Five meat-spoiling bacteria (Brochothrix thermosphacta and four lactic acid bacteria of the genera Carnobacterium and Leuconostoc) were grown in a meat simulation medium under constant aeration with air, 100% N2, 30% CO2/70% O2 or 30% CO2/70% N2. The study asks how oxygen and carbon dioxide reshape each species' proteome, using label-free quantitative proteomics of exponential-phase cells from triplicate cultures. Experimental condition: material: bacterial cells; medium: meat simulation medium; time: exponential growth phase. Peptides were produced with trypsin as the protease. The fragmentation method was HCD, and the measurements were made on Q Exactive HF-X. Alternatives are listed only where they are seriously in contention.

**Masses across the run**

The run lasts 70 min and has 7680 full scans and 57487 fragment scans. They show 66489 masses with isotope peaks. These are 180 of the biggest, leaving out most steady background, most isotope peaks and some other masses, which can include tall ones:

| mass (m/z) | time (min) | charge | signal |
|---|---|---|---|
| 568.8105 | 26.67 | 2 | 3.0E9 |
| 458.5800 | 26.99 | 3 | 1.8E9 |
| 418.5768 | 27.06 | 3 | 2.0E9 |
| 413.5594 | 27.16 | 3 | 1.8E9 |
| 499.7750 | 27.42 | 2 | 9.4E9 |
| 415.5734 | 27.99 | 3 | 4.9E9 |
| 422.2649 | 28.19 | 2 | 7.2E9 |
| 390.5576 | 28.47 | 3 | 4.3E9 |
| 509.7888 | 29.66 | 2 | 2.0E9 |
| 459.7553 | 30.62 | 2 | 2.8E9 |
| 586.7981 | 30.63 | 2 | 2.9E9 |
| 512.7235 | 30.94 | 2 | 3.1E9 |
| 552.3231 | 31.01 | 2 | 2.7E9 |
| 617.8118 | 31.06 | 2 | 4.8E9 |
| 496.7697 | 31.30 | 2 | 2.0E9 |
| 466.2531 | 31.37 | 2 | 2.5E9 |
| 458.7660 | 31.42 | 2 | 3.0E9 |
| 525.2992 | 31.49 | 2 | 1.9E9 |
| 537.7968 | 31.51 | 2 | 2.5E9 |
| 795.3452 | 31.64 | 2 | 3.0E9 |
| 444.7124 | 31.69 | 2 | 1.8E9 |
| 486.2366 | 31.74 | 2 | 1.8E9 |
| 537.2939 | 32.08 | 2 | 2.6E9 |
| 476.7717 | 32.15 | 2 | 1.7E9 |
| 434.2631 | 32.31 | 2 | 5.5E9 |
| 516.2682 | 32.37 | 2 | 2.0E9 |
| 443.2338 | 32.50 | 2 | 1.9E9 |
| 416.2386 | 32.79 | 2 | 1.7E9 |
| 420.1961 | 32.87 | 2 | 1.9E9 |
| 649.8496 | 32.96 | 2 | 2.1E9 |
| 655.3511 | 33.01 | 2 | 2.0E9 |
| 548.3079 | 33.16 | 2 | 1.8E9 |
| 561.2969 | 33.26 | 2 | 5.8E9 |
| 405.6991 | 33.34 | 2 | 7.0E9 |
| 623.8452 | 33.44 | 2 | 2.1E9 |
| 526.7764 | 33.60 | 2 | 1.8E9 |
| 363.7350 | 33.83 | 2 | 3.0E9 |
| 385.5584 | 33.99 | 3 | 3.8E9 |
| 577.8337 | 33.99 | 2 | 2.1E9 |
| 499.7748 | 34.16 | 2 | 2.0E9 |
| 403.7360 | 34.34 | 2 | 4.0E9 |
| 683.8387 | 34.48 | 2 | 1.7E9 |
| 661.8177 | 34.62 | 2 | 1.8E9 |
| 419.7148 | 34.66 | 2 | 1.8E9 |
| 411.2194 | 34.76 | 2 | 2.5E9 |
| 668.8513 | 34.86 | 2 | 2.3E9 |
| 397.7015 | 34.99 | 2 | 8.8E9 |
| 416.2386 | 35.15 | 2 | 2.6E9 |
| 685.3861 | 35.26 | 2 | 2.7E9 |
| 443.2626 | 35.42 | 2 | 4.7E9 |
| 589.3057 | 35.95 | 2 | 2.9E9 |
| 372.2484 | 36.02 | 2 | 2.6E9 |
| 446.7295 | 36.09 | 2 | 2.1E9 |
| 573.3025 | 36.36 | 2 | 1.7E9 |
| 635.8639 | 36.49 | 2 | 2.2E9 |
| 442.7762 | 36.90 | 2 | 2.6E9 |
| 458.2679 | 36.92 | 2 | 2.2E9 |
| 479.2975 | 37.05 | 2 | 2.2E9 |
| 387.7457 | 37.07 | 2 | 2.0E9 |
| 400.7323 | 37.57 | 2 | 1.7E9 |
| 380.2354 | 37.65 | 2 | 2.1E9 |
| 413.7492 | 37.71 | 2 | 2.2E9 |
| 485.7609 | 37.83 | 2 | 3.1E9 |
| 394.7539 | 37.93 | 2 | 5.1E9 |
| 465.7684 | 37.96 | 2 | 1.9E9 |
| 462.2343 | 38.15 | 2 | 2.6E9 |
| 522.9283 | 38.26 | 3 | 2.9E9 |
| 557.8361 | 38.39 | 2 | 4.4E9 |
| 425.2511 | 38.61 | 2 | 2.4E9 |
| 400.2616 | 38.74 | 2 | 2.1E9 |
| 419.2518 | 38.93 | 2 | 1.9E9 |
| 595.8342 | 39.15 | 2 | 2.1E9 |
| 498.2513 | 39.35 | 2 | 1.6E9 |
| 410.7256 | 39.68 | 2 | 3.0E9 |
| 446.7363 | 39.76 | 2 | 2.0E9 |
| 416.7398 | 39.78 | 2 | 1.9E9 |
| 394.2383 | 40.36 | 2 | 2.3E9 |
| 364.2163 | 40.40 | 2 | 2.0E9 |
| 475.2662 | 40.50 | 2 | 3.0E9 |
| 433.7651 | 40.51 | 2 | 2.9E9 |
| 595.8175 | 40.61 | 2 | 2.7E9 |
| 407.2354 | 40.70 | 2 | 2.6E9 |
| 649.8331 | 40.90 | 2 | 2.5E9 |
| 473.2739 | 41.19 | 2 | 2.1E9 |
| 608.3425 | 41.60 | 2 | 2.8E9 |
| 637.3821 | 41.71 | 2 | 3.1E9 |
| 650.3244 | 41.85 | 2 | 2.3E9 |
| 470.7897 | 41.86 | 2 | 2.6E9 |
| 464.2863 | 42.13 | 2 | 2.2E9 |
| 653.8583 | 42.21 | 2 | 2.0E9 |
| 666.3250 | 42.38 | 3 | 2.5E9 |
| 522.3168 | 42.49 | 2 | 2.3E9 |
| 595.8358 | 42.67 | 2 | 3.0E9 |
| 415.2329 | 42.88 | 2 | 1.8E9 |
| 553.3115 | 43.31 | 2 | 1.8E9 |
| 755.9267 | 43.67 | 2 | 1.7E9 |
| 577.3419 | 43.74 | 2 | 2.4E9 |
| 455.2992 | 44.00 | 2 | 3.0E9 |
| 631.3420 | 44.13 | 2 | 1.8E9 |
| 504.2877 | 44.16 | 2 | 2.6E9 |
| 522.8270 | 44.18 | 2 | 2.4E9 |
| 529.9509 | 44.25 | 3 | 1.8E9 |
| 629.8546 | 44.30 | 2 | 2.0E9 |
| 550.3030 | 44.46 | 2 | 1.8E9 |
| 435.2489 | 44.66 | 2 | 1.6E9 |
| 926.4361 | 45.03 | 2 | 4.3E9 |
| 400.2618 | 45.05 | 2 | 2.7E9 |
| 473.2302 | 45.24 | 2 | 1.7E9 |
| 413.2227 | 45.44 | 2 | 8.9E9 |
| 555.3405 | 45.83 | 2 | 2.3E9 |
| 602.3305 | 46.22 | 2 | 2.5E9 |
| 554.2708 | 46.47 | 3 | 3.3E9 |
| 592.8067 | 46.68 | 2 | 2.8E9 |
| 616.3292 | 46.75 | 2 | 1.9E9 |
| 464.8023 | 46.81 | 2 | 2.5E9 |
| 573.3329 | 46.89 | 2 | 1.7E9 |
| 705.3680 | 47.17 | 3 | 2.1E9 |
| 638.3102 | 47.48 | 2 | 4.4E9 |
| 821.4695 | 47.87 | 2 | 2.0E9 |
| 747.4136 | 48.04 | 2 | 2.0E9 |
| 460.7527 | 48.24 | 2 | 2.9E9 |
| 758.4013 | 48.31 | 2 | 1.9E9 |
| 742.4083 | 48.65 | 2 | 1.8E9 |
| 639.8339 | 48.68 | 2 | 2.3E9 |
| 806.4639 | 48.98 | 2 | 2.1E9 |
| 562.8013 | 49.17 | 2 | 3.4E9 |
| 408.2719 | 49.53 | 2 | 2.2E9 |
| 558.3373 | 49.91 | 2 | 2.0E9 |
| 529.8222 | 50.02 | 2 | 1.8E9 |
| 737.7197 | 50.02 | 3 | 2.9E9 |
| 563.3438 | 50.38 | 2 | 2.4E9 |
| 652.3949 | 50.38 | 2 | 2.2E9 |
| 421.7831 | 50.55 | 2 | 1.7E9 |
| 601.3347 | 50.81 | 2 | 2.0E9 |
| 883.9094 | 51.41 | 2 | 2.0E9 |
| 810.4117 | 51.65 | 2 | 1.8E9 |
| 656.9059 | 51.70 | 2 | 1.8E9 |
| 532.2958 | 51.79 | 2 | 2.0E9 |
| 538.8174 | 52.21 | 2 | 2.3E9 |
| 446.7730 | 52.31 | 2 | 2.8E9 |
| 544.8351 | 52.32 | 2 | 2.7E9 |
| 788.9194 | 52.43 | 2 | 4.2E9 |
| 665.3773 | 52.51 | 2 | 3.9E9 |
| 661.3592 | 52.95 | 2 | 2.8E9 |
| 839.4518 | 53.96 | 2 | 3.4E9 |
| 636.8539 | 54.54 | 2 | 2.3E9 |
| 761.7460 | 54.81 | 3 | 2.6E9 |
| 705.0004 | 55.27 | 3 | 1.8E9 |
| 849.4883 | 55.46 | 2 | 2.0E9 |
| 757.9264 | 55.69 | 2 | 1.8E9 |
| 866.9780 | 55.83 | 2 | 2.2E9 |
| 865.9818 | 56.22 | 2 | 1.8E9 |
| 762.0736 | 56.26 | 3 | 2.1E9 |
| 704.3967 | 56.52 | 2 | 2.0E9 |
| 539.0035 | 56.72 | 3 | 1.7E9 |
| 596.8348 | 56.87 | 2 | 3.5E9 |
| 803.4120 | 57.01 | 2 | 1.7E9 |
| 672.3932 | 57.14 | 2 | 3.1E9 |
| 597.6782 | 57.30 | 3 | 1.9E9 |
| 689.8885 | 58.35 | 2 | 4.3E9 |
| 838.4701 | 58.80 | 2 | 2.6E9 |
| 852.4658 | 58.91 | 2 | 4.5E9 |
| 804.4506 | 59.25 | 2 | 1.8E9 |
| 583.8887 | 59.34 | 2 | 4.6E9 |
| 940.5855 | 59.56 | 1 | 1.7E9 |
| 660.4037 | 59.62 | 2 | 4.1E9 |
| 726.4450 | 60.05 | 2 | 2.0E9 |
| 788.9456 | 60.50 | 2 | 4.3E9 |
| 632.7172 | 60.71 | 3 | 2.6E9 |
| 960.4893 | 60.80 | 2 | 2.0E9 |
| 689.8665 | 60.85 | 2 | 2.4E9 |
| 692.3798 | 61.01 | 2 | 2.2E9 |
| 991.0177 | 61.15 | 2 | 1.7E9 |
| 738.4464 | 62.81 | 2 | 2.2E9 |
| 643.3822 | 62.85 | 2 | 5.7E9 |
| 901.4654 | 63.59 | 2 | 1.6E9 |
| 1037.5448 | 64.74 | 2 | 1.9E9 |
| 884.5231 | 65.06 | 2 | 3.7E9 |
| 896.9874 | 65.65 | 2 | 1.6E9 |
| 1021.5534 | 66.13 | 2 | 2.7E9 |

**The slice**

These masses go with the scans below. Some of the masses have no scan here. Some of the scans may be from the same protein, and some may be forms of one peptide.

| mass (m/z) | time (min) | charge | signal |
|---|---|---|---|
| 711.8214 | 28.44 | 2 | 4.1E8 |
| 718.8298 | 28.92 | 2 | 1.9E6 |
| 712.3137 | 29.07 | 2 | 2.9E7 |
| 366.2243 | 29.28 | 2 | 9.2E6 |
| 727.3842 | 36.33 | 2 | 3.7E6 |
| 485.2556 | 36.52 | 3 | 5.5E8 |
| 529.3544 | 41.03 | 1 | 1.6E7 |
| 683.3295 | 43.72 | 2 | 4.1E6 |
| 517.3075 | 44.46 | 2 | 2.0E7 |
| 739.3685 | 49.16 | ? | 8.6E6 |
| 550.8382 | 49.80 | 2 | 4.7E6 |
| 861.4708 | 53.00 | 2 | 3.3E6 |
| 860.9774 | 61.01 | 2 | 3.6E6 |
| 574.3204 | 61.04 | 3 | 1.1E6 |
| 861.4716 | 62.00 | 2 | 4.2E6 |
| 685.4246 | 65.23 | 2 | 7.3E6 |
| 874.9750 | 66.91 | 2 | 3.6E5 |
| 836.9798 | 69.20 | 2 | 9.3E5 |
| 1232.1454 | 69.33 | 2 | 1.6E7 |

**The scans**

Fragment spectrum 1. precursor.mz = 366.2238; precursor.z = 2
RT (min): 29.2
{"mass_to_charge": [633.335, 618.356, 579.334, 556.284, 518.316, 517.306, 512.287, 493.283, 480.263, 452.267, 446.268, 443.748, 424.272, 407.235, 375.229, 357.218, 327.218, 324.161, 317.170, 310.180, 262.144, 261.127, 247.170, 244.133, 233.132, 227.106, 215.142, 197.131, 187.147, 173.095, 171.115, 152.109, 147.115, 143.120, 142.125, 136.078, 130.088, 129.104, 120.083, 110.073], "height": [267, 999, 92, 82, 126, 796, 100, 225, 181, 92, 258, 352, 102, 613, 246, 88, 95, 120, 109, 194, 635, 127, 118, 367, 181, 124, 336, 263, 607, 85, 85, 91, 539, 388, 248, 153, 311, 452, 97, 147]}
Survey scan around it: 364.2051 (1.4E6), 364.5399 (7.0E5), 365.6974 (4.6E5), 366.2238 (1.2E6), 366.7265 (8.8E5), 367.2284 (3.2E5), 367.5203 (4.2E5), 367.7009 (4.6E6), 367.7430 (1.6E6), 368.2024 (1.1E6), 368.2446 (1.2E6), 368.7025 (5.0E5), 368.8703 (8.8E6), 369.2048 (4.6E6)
Marked peaks: 147.12 y1 +K, 262.14 y2 +D, 375.23 y3 +I, 446.27 y4 +A, 517.31 y5 +A, 618.36 y6 +T, 215.14 b2 +IT, 357.22 b4 +AA, 129.10 y1-H2O, 130.09 y1-NH3, 244.13 y2-H2O, 197.13 b2-H2O, 187.15 a2, 173.10 internal TA
Match: ITAAIDK
Est. probability: 99%

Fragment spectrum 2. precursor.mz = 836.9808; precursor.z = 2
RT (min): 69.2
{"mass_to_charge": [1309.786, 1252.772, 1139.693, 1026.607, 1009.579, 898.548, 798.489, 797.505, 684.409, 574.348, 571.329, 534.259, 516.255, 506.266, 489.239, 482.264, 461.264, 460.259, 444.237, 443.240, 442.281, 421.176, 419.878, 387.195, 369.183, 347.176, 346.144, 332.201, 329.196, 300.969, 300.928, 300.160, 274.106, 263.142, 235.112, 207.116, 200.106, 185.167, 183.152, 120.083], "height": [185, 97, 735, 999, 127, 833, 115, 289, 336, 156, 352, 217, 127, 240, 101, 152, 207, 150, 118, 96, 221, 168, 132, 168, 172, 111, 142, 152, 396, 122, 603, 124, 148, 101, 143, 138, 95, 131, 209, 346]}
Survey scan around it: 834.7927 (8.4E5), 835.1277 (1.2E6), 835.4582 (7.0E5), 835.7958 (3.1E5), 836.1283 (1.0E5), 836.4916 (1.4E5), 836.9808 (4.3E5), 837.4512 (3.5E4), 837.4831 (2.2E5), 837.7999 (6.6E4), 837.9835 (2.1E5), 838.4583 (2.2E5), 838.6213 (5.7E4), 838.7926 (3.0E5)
Marked peaks: 329.20 y3 +GPR, 442.28 y4 +I, 571.33 y5 +E, 684.41 y6 +I, 797.51 y7 +L, 898.55 y8 +T, 1026.61 y9 +Q, 1139.69 y10 +L, 1252.77 y11 +L, 1309.79 y12 +G, 235.11 b2 +FS, 421.18 b4 +EG, 534.26 b5 +L, 1009.58 y9-NH3, 346.14 b3-H2O, 516.26 b5-H2O, 207.12 a2, 506.27 a5, 274.11 internal SEG, 300.16 internal EGL, 120.08 immonium F
Match: FSEGLLQTLIEIGPR
Est. probability: 99%

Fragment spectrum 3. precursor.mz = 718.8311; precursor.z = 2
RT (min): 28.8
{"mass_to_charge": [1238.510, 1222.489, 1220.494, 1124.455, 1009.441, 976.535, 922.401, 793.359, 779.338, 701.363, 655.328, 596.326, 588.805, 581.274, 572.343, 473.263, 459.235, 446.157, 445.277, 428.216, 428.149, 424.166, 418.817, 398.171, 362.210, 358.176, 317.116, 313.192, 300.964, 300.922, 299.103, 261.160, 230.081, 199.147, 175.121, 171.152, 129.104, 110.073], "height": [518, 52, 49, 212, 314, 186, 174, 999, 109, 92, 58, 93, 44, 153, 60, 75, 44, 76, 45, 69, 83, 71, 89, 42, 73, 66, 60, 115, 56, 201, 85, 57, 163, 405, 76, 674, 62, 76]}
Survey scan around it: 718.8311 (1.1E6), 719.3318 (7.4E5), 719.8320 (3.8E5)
Marked peaks: none made
Match: no reliable match

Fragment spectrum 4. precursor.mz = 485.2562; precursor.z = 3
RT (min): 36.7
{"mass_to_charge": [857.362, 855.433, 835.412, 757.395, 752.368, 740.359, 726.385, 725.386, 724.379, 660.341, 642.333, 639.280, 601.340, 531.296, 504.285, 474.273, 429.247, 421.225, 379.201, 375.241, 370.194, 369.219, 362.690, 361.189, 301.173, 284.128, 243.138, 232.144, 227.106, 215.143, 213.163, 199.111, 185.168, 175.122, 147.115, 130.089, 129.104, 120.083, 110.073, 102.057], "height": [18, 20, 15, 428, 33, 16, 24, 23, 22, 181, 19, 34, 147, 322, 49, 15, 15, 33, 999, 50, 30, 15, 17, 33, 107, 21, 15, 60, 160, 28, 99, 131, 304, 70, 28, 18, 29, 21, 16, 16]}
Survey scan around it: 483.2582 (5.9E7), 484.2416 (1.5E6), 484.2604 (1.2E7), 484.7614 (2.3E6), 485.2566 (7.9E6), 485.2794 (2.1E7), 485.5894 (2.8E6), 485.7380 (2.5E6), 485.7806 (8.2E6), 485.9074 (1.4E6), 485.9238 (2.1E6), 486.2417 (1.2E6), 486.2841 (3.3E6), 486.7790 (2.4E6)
Marked peaks: 175.12 y1 +R, 375.24 y3 +IS, 504.29 y4 +E, 601.34 y5 +P, 301.17 y5^2, 639.28 b6, 752.37 b7 +L, 835.41 b8-H2O, 102.06 immonium E, 110.07 immonium H
Match: LSEHGDLTPEISR
Est. probability: 90%

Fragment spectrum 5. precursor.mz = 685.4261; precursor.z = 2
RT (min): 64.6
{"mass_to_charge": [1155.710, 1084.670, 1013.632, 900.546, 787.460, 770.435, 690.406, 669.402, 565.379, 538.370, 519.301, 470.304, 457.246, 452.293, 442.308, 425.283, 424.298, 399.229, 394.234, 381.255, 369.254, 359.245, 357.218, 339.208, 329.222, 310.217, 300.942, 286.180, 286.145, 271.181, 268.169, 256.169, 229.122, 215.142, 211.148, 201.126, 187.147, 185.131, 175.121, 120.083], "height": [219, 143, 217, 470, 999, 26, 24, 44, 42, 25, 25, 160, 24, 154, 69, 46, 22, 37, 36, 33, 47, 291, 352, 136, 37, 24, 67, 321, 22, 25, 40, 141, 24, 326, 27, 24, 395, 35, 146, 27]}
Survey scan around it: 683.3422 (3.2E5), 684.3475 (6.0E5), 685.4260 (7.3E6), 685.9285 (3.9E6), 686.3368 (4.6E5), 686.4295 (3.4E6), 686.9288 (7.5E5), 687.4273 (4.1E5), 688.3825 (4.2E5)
Marked peaks: 175.12 y1 +R, 690.41 y6, 787.46 y7 +P, 394.23 y7^2, 900.55 y8 +L, 1013.63 y9 +I, 1084.67 y10 +A, 1155.71 y11 +A, 215.14 b2 +TL, 286.18 b3 +A, 357.22 b4 +A, 470.30 b5 +I, 770.44 y7-NH3, 268.17 b3-H2O, 339.21 b4-H2O, 452.29 b5-H2O, 565.38 b6-H2O, 187.15 a2, 329.22 a4, 442.31 a5, 185.13 internal LA, 201.13 internal TV, 211.15 internal LP, 256.17 internal LAA, 369.25 internal LAAI
Match: TLAAILPAMLTVR
Est. probability: 99%

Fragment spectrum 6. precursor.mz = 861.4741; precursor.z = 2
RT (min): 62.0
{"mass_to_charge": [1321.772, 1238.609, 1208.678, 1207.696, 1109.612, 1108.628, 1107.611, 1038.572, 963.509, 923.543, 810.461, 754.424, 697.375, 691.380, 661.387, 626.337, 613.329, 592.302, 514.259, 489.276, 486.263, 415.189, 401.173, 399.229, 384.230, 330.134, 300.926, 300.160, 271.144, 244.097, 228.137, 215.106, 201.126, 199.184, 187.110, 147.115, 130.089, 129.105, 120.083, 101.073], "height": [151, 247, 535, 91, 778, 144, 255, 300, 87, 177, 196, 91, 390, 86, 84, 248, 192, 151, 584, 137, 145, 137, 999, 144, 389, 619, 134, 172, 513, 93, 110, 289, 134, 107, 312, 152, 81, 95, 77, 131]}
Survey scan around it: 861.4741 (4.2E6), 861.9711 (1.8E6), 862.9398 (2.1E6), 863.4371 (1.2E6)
Marked peaks: 147.12 y1 +K, 489.28 y4 +DQV, 626.34 y5 +H, 697.38 y6 +A, 810.46 y7 +I, 923.54 y8 +L, 1038.57 y9 +N[+0.9840], 1109.61 y10 +A, 1208.68 y11 +V, 1321.77 y12 +L, 661.39 y12^2, 754.42 y14^2 +DA, 215.11 b2 +DV, 330.13 b3 +D, 401.17 b4 +A, 514.26 b5 +L, 613.33 b6 +V, 129.11 y1-H2O, 130.09 y1-NH3, 187.11 a2, 486.26 a5, 228.14 internal QV, 244.10 internal DQ, 300.16 internal DAL, 399.23 internal VDAL, 101.07 immonium Q
Match: DVDALVAN[+0.9840]LIAHDQVK
Est. probability: 99%

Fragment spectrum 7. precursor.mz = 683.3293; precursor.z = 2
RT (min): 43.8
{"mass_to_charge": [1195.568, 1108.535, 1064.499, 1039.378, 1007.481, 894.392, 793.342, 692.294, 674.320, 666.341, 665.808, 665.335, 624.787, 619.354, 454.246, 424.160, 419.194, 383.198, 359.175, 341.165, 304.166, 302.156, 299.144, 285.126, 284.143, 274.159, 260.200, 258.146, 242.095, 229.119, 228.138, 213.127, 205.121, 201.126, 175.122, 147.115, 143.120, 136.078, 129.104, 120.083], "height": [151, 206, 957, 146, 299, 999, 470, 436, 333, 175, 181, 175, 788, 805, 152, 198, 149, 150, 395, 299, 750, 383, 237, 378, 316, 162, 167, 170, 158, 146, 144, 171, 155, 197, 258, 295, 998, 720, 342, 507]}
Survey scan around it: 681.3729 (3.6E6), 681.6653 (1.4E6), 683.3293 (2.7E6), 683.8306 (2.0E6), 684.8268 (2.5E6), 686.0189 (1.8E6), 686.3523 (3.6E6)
Marked peaks: 175.12 y1 +R, 304.17 y2 +E, 419.19 y3 +D, 692.29 y6 +GTD, 793.34 y7 +T, 894.39 y8 +T, 1007.48 y9 +I, 1064.50 y10 +G, 302.16 b2 +VW[+15.9949], 359.18 b3 +G, 624.79 y11-H2O^2, 284.14 b2-H2O, 341.17 b3-H2O, 454.25 b4-H2O, 274.16 a2, 674.32 p-H2O^2
Match: VW[+15.9949]GITTGTDDER
Est. probability: 75%

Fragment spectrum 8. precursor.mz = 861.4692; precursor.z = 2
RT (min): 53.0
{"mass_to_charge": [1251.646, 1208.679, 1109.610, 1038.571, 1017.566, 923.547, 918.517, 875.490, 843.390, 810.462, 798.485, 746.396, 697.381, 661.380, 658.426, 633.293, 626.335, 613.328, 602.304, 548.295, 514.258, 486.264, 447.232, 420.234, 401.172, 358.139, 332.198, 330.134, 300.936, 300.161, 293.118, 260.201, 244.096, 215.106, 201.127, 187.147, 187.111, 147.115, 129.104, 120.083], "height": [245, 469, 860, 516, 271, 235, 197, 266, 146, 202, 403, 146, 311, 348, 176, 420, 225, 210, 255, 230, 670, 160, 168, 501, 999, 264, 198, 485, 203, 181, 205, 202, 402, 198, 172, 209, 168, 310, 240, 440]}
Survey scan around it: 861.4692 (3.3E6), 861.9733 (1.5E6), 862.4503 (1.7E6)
Same precursor as scan 6, but 9 min earlier. Shared peaks include that scan's b6, y1, y5, y7, y8, y9, y10 and y11.
Marked peaks: 147.12 y1 +K, 626.34 y5, 810.46 y7 +IA, 923.55 y8 +L, 1038.57 y9 +N[+0.9840], 1109.61 y10 +A, 1208.68 y11 +V, 215.11 b2 +DV, 330.13 b3 +D, 401.17 b4 +A, 514.26 b5 +L, 613.33 b6 +V, 129.10 y1-H2O, 187.11 a2, 486.26 a5, 244.10 internal DQ, 300.16 internal DAL
Match: DVDALVAN[+0.9840]LIAHDQVK
Est. probability: 99%

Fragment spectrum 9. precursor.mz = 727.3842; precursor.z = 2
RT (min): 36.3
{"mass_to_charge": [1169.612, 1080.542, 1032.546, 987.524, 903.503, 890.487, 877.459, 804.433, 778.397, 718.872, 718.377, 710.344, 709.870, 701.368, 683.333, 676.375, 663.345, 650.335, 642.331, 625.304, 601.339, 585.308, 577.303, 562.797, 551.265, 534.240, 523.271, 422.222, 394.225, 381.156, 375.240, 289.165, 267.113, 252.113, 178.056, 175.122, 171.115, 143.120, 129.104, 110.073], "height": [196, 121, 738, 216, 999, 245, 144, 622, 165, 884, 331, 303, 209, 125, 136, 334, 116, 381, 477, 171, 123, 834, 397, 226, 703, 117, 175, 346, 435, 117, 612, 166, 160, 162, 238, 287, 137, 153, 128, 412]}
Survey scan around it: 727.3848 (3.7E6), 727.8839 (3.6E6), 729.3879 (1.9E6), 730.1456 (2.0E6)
Marked peaks: 175.12 y1 +R, 375.24 y3 +LS, 577.30 y5 +SD, 676.38 y6 +V, 804.43 y7 +Q, 903.50 y8 +V, 1032.55 y9 +E, 1169.61 y10 +H, 585.31 y10^2, 642.33 y11^2 +N, 171.12 b2 +GL, 422.22 b4 +NH, 551.27 b5 +E, 650.34 b6 +V, 778.40 b7 +Q, 877.46 b8 +V, 534.24 b5-NH3, 143.12 a2, 394.23 a4, 523.27 a5, 718.38 p-H2O^2, 718.87 p-NH3^2, 252.11 internal NH, 267.11 internal HE, 381.16 internal NHE, 110.07 immonium H
Match: GLNHEVQVSDLSR
Est. probability: 90%

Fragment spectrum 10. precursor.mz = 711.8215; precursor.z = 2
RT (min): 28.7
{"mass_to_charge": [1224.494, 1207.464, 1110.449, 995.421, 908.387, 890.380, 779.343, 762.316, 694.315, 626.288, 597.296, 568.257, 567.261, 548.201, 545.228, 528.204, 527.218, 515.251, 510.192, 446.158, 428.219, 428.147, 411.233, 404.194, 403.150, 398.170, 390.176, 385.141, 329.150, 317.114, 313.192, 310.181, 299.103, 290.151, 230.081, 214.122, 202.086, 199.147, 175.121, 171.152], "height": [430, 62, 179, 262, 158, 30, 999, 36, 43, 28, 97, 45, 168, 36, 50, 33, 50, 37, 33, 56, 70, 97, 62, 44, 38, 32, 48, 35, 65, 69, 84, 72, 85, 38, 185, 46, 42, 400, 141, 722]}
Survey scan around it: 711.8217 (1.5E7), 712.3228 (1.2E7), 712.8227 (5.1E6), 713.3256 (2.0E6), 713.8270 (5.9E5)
Marked peaks: 175.12 y1 +R, 290.15 y2 +D, 404.19 y3 +N, 567.26 y4 +Y, 779.34 y6 +PD, 390.18 y6^2, 908.39 y7 +E, 995.42 y8 +S, 1110.45 y9 +D, 1224.49 y10 +N, 199.15 b2 +VV, 313.19 b3 +N, 428.22 b4 +D, 515.25 b5 +S, 762.32 y6-NH3, 890.38 y7-H2O, 1207.46 y10-NH3, 626.29 b6-H2O, 171.15 a2, 202.09 internal ND-CO, 214.12 internal VN, 230.08 internal ND, 299.10 internal NDS-H2O, 317.11 internal NDS, 329.15 internal VND, 446.16 internal NDSE
Match: VVNDSEPDYNDR
Est. probability: 99%

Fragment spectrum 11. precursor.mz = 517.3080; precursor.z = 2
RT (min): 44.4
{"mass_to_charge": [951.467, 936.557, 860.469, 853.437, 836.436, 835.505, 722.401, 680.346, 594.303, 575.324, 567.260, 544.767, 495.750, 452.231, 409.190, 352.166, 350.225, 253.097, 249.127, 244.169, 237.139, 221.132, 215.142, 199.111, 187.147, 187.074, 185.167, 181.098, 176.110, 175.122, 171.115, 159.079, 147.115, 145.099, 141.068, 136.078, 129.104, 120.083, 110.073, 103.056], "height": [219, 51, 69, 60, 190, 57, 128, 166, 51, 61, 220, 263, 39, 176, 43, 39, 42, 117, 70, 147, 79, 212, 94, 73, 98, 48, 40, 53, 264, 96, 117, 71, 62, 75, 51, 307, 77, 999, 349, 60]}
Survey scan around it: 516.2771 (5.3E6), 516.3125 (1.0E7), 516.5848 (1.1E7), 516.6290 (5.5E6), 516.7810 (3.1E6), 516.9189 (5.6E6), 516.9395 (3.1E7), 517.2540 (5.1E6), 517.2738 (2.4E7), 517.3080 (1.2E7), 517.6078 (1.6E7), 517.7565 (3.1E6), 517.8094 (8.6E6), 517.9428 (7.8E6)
Marked peaks: 147.12 y1 +K, 244.17 y2 +P, 835.51 y7, 936.56 y8 +T, 199.11 b2 +PT, 129.10 y1-H2O, 181.10 b2-H2O, 171.12 a2, 136.08 immonium Y
Match: PTLTYTLPK
Est. probability: 85%

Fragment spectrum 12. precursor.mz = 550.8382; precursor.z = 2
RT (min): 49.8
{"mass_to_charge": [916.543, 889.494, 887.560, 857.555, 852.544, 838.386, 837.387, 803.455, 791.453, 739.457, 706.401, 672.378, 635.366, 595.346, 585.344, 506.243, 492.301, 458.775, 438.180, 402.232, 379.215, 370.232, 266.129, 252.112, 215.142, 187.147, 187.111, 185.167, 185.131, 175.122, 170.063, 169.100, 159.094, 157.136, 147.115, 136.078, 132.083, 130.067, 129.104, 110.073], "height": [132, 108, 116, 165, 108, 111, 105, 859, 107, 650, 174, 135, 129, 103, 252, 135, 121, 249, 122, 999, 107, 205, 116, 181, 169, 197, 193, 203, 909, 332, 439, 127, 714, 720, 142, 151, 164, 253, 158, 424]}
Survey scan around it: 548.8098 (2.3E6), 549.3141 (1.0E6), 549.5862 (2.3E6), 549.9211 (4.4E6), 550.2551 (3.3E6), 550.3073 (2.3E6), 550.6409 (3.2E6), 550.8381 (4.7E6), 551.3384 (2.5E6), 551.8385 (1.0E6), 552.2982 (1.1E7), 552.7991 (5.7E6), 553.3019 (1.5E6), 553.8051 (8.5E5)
Marked peaks: 175.12 y1 +R, 635.37 y5, 706.40 y6 +A, 803.46 y7 +P, 402.23 y7^2, 916.54 y8 +L, 458.78 y8^2, 185.13 b2 +AI, 739.46 y7-CH4SO, 370.23 y7-CH4SO^2, 852.54 y8-CH4SO, 157.14 a2, 169.10 internal PA, 187.15 internal LT-CO, 215.14 internal LT
Match: AILPAM[+15.9949]LTVR
Est. probability: 99%

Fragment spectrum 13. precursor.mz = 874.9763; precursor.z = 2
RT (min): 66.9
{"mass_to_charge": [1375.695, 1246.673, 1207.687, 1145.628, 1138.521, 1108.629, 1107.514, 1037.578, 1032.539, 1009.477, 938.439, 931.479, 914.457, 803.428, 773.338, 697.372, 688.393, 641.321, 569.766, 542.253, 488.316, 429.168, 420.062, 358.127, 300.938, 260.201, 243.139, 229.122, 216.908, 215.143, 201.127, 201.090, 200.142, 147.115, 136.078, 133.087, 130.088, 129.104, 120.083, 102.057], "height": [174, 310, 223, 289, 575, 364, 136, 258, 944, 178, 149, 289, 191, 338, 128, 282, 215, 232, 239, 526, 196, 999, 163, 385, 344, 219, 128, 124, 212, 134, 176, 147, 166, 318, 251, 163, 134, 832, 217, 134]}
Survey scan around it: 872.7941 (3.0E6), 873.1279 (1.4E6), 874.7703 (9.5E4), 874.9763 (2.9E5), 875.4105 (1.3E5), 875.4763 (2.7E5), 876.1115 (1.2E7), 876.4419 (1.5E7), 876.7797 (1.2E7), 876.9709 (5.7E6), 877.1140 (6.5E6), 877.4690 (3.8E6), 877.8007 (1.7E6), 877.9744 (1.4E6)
Marked peaks: 147.12 y1 +K, 697.37 y6, 1037.58 y9 +NLI, 1108.63 y10 +A, 1207.69 y11 +V, 358.13 b3 +[+27.9949]-DVD, 429.17 b4 +A, 542.25 b5 +L, 641.32 b6 +V, 1375.70 b13, 129.10 y1-H2O, 130.09 y1-NH3
Match: [+27.9949]-DVDALVANLIAHDQVK
Est. probability: 85%

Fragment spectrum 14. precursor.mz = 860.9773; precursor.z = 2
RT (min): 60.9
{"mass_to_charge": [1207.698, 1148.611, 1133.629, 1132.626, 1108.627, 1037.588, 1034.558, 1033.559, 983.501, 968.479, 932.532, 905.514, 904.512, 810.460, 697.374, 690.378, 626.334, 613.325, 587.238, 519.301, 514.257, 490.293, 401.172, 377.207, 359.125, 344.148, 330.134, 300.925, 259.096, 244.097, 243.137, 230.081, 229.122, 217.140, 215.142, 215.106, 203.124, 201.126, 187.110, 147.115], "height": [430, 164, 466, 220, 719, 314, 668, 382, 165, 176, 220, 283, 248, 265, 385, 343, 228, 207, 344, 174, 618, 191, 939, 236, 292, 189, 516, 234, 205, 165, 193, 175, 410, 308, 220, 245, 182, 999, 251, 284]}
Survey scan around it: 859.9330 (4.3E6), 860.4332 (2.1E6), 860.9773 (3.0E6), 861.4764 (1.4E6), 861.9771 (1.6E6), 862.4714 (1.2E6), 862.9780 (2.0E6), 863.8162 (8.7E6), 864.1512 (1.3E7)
Against scan 8, the neutral mass is about 0.98 Da lighter. Recurring here: that scan's b2, b3, b4, b5, b6, y1, y5 and y7. Moved by the same mass: scan 8's y9 to 1037.59, y10 to 1108.63, y11 to 1207.70.
Marked peaks: 147.12 y1 +K, 626.33 y5, 697.37 y6 +A, 810.46 y7 +I, 1037.59 y9 +NL, 519.30 y9^2, 1108.63 y10 +A, 1207.70 y11 +V, 215.11 b2 +DV, 330.13 b3 +D, 401.17 b4 +A, 514.26 b5 +L, 613.33 b6 +V, 187.11 a2, 244.10 internal DQ
Match: DVDALVANLIAHDQVK
Est. probability: 99%
Probably co-isolated: DIDNEVETLAELTEK [z=2] - 229.12 b2, 344.15 b3, 377.21 y3, 490.29 y4, 587.24 b5, 690.38 y6, 904.51 y8, 1033.56 y9, 1132.63 y10

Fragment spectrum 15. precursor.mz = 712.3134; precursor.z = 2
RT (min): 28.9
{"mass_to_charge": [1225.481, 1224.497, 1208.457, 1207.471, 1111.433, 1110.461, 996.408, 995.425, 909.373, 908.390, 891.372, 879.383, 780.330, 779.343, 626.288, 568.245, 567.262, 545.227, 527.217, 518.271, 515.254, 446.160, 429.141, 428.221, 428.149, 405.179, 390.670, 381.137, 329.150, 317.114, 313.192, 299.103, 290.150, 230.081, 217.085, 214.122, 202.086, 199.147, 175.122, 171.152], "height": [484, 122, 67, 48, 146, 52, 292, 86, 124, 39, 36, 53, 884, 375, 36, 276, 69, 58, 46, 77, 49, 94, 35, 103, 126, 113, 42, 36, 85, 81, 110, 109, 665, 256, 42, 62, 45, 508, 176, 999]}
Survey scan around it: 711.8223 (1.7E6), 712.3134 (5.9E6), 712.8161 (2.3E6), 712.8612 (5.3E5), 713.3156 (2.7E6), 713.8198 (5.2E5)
Against scan 10, the neutral mass is about 0.98 Da heavier. Shared peaks include that scan's b2, b3, b4, b5, y1 and y2. Shifted by that mass, divided by the ion's charge: that scan's y3 to 405.18, y4 to 568.25, y6 to 780.33, y6^2 to 390.67, y7 to 909.37.
Marked peaks: 175.12 y1 +R, 290.15 y2 +D, 405.18 y3 +N[+0.9840], 568.25 y4 +Y, 780.33 y6 +PD, 390.67 y6^2, 909.37 y7 +E, 996.41 y8 +S, 1111.43 y9 +D, 1225.48 y10 +N, 199.15 b2 +VV, 313.19 b3 +N, 428.22 b4 +D, 515.25 b5 +S, 1207.47 y10-H2O, 1208.46 y10-NH3, 626.29 b6-H2O, 171.15 a2, 202.09 internal ND-CO, 214.12 internal VN, 217.09 internal SE, 230.08 internal ND, 299.10 internal NDS-H2O, 317.11 internal NDS, 329.15 internal VND, 446.16 internal NDSE
Match: VVNDSEPDYN[+0.9840]DR
Est. probability: 99%

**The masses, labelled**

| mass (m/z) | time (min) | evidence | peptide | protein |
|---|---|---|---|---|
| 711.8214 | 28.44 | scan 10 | VVNDSEPDYNDR | NADH-dependent alcohol dehydrogenase (A0A1D2LK50) |
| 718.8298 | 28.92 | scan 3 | unassigned | - |
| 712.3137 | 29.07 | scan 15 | VVNDSEPDYN[+0.9840]DR | NADH-dependent alcohol dehydrogenase (A0A1D2LK50) |
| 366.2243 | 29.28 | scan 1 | ITAAIDK | NADH-dependent alcohol dehydrogenase (A0A1D2LK50) |
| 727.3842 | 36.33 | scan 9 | GLNHEVQVSDLSR | - |
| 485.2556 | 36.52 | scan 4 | LSEHGDLTPEISR | NADH-dependent alcohol dehydrogenase (A0A1D2LK50) |
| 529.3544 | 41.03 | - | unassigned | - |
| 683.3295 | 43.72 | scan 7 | VW[+15.9949]GITTGTDDER (uncertain) | NADH-dependent alcohol dehydrogenase (A0A1D2LK50), if the peptide is right |
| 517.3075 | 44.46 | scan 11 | PTLTYTLPK | NADH-dependent alcohol dehydrogenase (A0A1D2LK50) |
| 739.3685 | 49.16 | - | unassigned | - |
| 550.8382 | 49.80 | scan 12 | AILPAM[+15.9949]LTVR | NADH-dependent alcohol dehydrogenase (A0A1D2LK50) |
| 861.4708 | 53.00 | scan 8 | DVDALVAN[+0.9840]LIAHDQVK | NADH-dependent alcohol dehydrogenase (A0A1D2LK50) |
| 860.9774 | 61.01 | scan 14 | DVDALVANLIAHDQVK | NADH-dependent alcohol dehydrogenase (A0A1D2LK50) |
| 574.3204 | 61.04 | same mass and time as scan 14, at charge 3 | DVDALVANLIAHDQVK | NADH-dependent alcohol dehydrogenase (A0A1D2LK50) |
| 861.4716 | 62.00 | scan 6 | DVDALVAN[+0.9840]LIAHDQVK | NADH-dependent alcohol dehydrogenase (A0A1D2LK50) |
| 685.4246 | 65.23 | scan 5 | TLAAILPAMLTVR | NADH-dependent alcohol dehydrogenase (A0A1D2LK50) |
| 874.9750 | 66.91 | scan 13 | [+27.9949]-DVDALVANLIAHDQVK | NADH-dependent alcohol dehydrogenase (A0A1D2LK50) |
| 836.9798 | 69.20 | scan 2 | FSEGLLQTLIEIGPR | NADH-dependent alcohol dehydrogenase (A0A1D2LK50) |
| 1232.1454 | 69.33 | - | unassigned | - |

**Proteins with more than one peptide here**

- Scans 1, 2, 4, 5, 6, 8, 10, 11, 12, 13, 14 and 15: 8 peptides of NADH-dependent alcohol dehydrogenase (CNY62_00410, A0A1D2LK50). These scans cover residues 179-187, 218-244, 287-299, 326-332 and 355-383 of its 390 residues. Scan 7 may belong here too.